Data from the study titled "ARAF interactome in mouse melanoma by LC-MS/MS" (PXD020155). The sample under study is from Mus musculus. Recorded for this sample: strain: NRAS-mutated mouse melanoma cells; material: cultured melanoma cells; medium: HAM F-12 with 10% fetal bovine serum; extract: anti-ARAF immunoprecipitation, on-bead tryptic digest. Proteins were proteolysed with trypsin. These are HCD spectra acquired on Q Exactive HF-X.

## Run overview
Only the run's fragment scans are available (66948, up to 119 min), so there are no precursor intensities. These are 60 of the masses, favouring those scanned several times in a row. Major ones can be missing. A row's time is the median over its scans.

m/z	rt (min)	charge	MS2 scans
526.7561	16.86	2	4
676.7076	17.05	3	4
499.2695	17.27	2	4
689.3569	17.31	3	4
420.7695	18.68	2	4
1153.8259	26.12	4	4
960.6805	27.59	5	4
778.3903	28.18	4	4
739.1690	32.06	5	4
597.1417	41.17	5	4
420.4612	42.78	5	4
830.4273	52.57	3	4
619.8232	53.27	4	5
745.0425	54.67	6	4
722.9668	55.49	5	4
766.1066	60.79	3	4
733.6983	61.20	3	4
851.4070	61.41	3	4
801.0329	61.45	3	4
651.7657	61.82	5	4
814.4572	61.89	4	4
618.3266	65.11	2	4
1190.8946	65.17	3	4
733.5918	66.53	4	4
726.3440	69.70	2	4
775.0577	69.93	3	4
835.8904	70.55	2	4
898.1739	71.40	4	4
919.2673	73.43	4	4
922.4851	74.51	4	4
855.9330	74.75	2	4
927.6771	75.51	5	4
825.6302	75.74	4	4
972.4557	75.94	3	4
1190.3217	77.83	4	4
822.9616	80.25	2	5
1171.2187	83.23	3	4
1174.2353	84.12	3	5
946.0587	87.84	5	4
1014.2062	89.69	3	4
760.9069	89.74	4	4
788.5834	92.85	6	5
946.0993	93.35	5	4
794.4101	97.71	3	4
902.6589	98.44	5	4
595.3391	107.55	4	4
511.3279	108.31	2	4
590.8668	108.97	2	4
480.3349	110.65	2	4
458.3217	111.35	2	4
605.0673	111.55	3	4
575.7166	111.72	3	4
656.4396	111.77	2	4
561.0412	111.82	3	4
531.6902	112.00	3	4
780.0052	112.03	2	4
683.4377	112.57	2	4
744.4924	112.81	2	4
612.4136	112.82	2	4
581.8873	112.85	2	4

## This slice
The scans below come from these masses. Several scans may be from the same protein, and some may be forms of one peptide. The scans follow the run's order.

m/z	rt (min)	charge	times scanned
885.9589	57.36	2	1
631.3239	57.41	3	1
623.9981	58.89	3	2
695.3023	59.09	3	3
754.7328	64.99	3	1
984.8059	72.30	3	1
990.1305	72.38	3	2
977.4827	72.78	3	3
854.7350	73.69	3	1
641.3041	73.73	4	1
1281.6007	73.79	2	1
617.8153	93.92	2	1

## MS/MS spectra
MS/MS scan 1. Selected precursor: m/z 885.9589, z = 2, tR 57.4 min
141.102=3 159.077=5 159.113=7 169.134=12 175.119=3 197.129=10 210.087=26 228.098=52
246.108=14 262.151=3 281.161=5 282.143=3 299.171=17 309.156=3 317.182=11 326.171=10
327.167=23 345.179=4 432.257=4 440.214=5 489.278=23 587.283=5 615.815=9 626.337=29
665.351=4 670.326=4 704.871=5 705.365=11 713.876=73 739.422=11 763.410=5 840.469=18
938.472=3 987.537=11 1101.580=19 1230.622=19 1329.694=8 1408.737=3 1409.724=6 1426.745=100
Top candidate: ASSVPVENFTIHGGLSR, 99%
Source protein: 2-oxoglutarate dehydrogenase complex component E1 (Ogdh, Q60597)
Peaks accounted for:
b2: 159.077
int(VP-28): 169.134
y1: 175.119
int(VP): 197.129
b3-18: 228.098
b3: 246.108
y2: 262.151
a4: 317.182
int(PVE): 326.171
b4-18: 327.167
b4: 345.179
y4: 432.257
int(PVEN): 440.214
y5: 489.278
int(PVENF): 587.283
y11^2: 615.815
y6: 626.337
y12^2: 665.351
y13-18^2: 704.871
y13-17^2: 705.365
y13^2: 713.876
y7: 739.422
y14^2: 763.410
y8: 840.469
y9: 987.537
y10: 1101.580
y11: 1230.622
y12: 1329.694
y13-18: 1408.737
y13-17: 1409.724
y13: 1426.745

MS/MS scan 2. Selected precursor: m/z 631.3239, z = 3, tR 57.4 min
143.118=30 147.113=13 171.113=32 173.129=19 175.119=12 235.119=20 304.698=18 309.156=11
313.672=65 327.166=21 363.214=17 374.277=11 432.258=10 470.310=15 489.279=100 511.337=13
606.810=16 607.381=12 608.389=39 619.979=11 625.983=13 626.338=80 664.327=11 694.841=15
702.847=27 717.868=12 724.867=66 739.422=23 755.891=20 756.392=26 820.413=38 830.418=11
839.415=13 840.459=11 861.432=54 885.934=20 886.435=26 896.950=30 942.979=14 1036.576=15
Against scan 1, this peptide measures about 121.05 Da heavier. Recurring here: scan 1's y1, y4, y5, y6 and y7.
Top candidate: VASSVPVENFTIHGGLSR with a sodium ion in place of a proton (+21.982 Da); the site is not settled, 90%
Source protein: 2-oxoglutarate dehydrogenase complex component E1 (Ogdh, Q60597)
Peaks accounted for:
a2: 143.118
b2: 171.113
y1: 175.119
y6^2: 313.672
b4-18: 327.166
y4: 432.258
y5: 489.279
y6: 626.338
y13^2: 724.867
y7: 739.422
y16^2: 861.432
y17^2: 896.950

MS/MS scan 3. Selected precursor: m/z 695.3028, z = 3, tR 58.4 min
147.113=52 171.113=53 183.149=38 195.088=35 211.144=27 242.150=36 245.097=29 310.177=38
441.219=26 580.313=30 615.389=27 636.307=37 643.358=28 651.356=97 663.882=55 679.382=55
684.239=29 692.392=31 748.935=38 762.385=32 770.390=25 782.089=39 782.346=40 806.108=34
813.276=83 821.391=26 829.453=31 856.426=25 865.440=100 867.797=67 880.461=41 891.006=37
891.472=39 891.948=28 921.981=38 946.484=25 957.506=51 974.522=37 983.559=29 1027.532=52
Top candidate: GHNEMDEPM[Oxidation]FTQPLMYK, 99%
Source protein: 2-oxoglutarate dehydrogenase complex component E1 (Ogdh, Q60597)
Peaks accounted for:
y1: 147.113
b2: 195.088
y2: 310.177
y3: 441.219
y10^2: 636.307
y5: 651.356
b6: 684.239
y6-17: 762.385
b7: 813.276
y7: 880.461
y8: 1027.532

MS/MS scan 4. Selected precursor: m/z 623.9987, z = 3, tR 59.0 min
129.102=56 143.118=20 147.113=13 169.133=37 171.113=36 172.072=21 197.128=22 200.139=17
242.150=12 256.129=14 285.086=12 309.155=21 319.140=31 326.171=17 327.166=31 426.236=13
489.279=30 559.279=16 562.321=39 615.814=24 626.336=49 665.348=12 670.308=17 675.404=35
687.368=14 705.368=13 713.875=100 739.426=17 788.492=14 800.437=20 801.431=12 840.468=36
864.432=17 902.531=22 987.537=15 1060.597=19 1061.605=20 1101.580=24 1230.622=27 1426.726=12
Relative to scan 2, this peptide measures about 21.98 Da lighter. Shared peaks include that scan's b2, y5, y6 and y7. Shifted by that mass, divided by the ion's charge: that scan's y13^2 to 713.875.
Top candidate: VASSVPVENFTIHGGLSR, 99%
Source protein: 2-oxoglutarate dehydrogenase complex component E1 (Ogdh, Q60597)
Peaks accounted for:
a2: 143.118
int(VP-28): 169.133
b2: 171.113
int(VP): 197.128
int(PVE): 326.171
b4-18: 327.166
b5-18: 426.236
y5: 489.279
y11^2: 615.814
y6: 626.336
y12^2: 665.348
y13-17^2: 705.368
y13^2: 713.875
y7: 739.426
y8: 840.468
y9: 987.537
y10: 1101.580
y11: 1230.622

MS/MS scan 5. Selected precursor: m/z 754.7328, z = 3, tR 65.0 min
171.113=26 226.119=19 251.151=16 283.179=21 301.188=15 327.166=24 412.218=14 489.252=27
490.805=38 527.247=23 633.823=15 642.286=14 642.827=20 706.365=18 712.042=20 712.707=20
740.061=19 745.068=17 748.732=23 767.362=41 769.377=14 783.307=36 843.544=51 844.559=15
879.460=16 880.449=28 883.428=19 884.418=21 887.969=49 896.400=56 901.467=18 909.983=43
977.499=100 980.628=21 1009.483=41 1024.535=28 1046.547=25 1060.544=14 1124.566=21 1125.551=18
Top candidate: VASSVPVENFTIHGGLSRILK with a calcium ion in place of two protons (+37.947 Da) (unlocalised), 40%
Source protein: 2-oxoglutarate dehydrogenase complex component E1 (Ogdh, Q60597), if the peptide is right
Peaks accounted for:
b2: 171.113
b4-18: 327.166
y9^2: 490.805
prec-18^3: 748.732
b15^2: 767.362
y8: 843.544
y16-17^2: 901.467
y16^2: 909.983
y19^2: 1046.547

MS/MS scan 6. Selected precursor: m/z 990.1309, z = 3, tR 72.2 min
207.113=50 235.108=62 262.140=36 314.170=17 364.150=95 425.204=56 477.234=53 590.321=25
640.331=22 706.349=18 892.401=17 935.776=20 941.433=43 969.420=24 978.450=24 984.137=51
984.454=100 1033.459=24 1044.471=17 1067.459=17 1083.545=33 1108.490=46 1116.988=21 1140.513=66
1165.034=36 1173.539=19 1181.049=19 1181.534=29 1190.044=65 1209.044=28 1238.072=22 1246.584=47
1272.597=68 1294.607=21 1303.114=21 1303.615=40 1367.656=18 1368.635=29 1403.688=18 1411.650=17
Top candidate: YAELLVSQGVVNQPEYEEEISKYDK and a calcium ion in place of two protons (+37.947 Da), position not fixed by the fragments, 40%
Source protein: 2-oxoglutarate dehydrogenase complex component E1 (Ogdh, Q60597), if the peptide is right
Peaks accounted for:
a2: 207.113
b2: 235.108
y2: 262.140
int(AEL): 314.170
b3: 364.150
y3: 425.204
b4: 477.234
b5: 590.321
y5: 640.331
y24^3: 935.776
prec-18^3: 984.137
prec-17^3: 984.454
y19^2: 1140.513
y20-18^2: 1181.049
y20-17^2: 1181.534
y20^2: 1190.044
y21-17^2: 1238.072
y21^2: 1246.584
b22^2: 1272.597
y22-17^2: 1294.607
y22^2: 1303.114
y10: 1303.615
y23^2: 1367.656
b24^2: 1411.650

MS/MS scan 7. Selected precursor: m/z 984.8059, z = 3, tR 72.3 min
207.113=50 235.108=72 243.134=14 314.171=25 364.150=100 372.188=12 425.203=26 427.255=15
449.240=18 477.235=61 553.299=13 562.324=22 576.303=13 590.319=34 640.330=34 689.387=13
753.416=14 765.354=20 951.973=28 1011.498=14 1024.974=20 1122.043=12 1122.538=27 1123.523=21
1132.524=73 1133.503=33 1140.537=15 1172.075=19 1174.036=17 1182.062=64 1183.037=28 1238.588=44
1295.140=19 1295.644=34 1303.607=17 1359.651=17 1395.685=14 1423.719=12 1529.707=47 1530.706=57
Top candidate: no peptide assigned

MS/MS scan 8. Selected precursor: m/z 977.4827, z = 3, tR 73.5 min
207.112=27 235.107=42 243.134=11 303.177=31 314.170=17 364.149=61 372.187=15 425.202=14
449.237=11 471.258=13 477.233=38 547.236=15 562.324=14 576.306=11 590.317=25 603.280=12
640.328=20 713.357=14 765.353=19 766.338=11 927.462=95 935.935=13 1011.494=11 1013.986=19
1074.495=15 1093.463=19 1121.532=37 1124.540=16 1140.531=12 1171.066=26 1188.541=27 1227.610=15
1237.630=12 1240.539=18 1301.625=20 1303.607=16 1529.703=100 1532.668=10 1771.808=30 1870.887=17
Top candidate: YAELLVSQGVVNQPEYEEEISKYDK, 99%
Source protein: 2-oxoglutarate dehydrogenase complex component E1 (Ogdh, Q60597)
Peaks accounted for:
a2: 207.112
b2: 235.107
int(EL): 243.134
int(AEL): 314.170
b3: 364.149
int(VSQG): 372.187
y3: 425.202
a4: 449.237
b4: 477.233
a5: 562.324
b5: 590.317
y5: 640.328
y12^2: 765.353
y15^2: 935.935
y8: 1011.494
y17^2: 1013.986
y19^2: 1121.532
y9: 1140.531
y20^2: 1171.066
y21^2: 1227.610
y10: 1303.607
y12: 1529.703
y14: 1771.808
y15: 1870.887

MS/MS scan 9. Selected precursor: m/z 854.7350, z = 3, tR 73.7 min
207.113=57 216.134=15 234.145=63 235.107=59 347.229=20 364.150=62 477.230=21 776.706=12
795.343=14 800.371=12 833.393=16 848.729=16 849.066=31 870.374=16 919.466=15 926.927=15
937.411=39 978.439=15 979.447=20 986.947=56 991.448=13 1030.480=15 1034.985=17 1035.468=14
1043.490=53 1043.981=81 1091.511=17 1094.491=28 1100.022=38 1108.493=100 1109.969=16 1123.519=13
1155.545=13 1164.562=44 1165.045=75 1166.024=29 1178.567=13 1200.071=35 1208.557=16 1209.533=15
Top candidate: YAELLVSQGVVNQPEYEEEISK + a calcium ion in place of two protons (+37.947 Da) (site open), 40%
Source protein: 2-oxoglutarate dehydrogenase complex component E1 (Ogdh, Q60597), if the peptide is right
Peaks accounted for:
a2: 207.113
y2-18: 216.134
y2: 234.145
b2: 235.107
y3: 347.229
b3: 364.150
b4: 477.230
y20^3: 776.706
prec-18^3: 848.729
prec-17^3: 849.066
y16^2: 937.411
y17-17^2: 978.439
y17^2: 986.947
y18-17^2: 1034.985
y18^2: 1043.490
y19-17^2: 1091.511
y19^2: 1100.022
y20-18^2: 1155.545
y20^2: 1164.562
y21^2: 1200.071

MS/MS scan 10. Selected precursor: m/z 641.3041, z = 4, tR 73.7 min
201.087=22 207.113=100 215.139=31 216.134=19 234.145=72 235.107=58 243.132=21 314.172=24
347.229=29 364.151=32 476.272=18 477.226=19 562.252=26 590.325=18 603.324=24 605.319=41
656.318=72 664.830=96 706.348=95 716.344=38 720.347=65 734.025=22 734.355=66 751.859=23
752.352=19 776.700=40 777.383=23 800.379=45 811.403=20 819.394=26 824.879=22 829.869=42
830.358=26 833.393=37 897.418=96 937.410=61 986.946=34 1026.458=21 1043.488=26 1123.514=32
Top candidate: not identified

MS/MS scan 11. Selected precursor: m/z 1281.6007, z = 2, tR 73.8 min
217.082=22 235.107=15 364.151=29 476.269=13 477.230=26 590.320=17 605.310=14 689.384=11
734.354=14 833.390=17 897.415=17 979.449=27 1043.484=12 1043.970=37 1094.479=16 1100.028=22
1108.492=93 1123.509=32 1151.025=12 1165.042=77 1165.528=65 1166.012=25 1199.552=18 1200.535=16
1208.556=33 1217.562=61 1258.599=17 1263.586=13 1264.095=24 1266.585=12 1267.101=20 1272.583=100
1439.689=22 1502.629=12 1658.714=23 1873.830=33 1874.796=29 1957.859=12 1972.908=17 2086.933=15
Top candidate: no reliable match

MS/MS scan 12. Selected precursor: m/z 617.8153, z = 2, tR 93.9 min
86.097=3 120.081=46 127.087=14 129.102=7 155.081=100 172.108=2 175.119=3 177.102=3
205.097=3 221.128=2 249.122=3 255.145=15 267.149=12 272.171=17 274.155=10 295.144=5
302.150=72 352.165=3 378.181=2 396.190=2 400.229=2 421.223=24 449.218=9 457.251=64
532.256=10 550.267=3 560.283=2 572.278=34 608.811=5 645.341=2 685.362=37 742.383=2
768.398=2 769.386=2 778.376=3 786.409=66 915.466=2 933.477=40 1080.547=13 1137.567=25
Top candidate: PGFFTLDGQPR, 99%
Source protein: 2-oxoglutarate dehydrogenase complex component E1 (Ogdh, Q60597)
Peaks accounted for:
imm(L/I): 86.097
imm(F): 120.081
a2: 127.087
b2: 155.081
y1: 175.119
int(GF-28): 177.102
int(GF): 205.097
int(FT-28): 221.128
int(FT): 249.122
y2-17: 255.145
int(FF-28): 267.149
y2: 272.171
a3: 274.155
int(FF): 295.144
b3: 302.150
int(GFF): 352.165
int(FFT-18): 378.181
int(FFT): 396.190
y3: 400.229
a4: 421.223
b4: 449.218
y4: 457.251
b5-18: 532.256
b5: 550.267
y10-18^2: 560.283
y5: 572.278
prec-18^2: 608.811
b6-18: 645.341
y6: 685.362
y7-18: 768.398
y7-17: 769.386
b7: 778.376
y7: 786.409
y8-18: 915.466
y8: 933.477
y9: 1080.547
y10: 1137.567

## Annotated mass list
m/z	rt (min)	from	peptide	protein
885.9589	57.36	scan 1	ASSVPVENFTIHGGLSR	Ogdh
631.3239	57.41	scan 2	VASSVPVENFTIHGGLSR with a sodium ion in place of a proton (+21.982 Da) (unlocalised)	Ogdh
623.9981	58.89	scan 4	VASSVPVENFTIHGGLSR	Ogdh
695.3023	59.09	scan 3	GHNEMDEPM[Oxidation]FTQPLMYK	Ogdh
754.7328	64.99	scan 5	VASSVPVENFTIHGGLSRILK and a calcium ion in place of two protons (+37.947 Da), position not fixed by the fragments (only a guess)	Ogdh, if the peptide is right
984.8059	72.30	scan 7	unknown	-
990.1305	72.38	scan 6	YAELLVSQGVVNQPEYEEEISKYDK with a calcium ion in place of two protons (+37.947 Da); the site is not settled (only a guess)	Ogdh, if the peptide is right
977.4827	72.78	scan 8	YAELLVSQGVVNQPEYEEEISKYDK	Ogdh
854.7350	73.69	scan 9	YAELLVSQGVVNQPEYEEEISK plus a calcium ion in place of two protons (+37.947 Da), site not determined (only a guess)	Ogdh, if the peptide is right
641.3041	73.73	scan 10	unknown	-
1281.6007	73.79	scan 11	unknown	-
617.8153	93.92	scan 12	PGFFTLDGQPR	Ogdh

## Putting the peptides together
- Scans 1, 2, 3, 4, 8 and 12: 5 peptides of 2-oxoglutarate dehydrogenase complex component E1 (Ogdh, Q60597). These scans cover residues 512-528, 540-564, 590-600 and 620-637 of its 1023 residues. Scans 5, 6 and 9 may belong here too.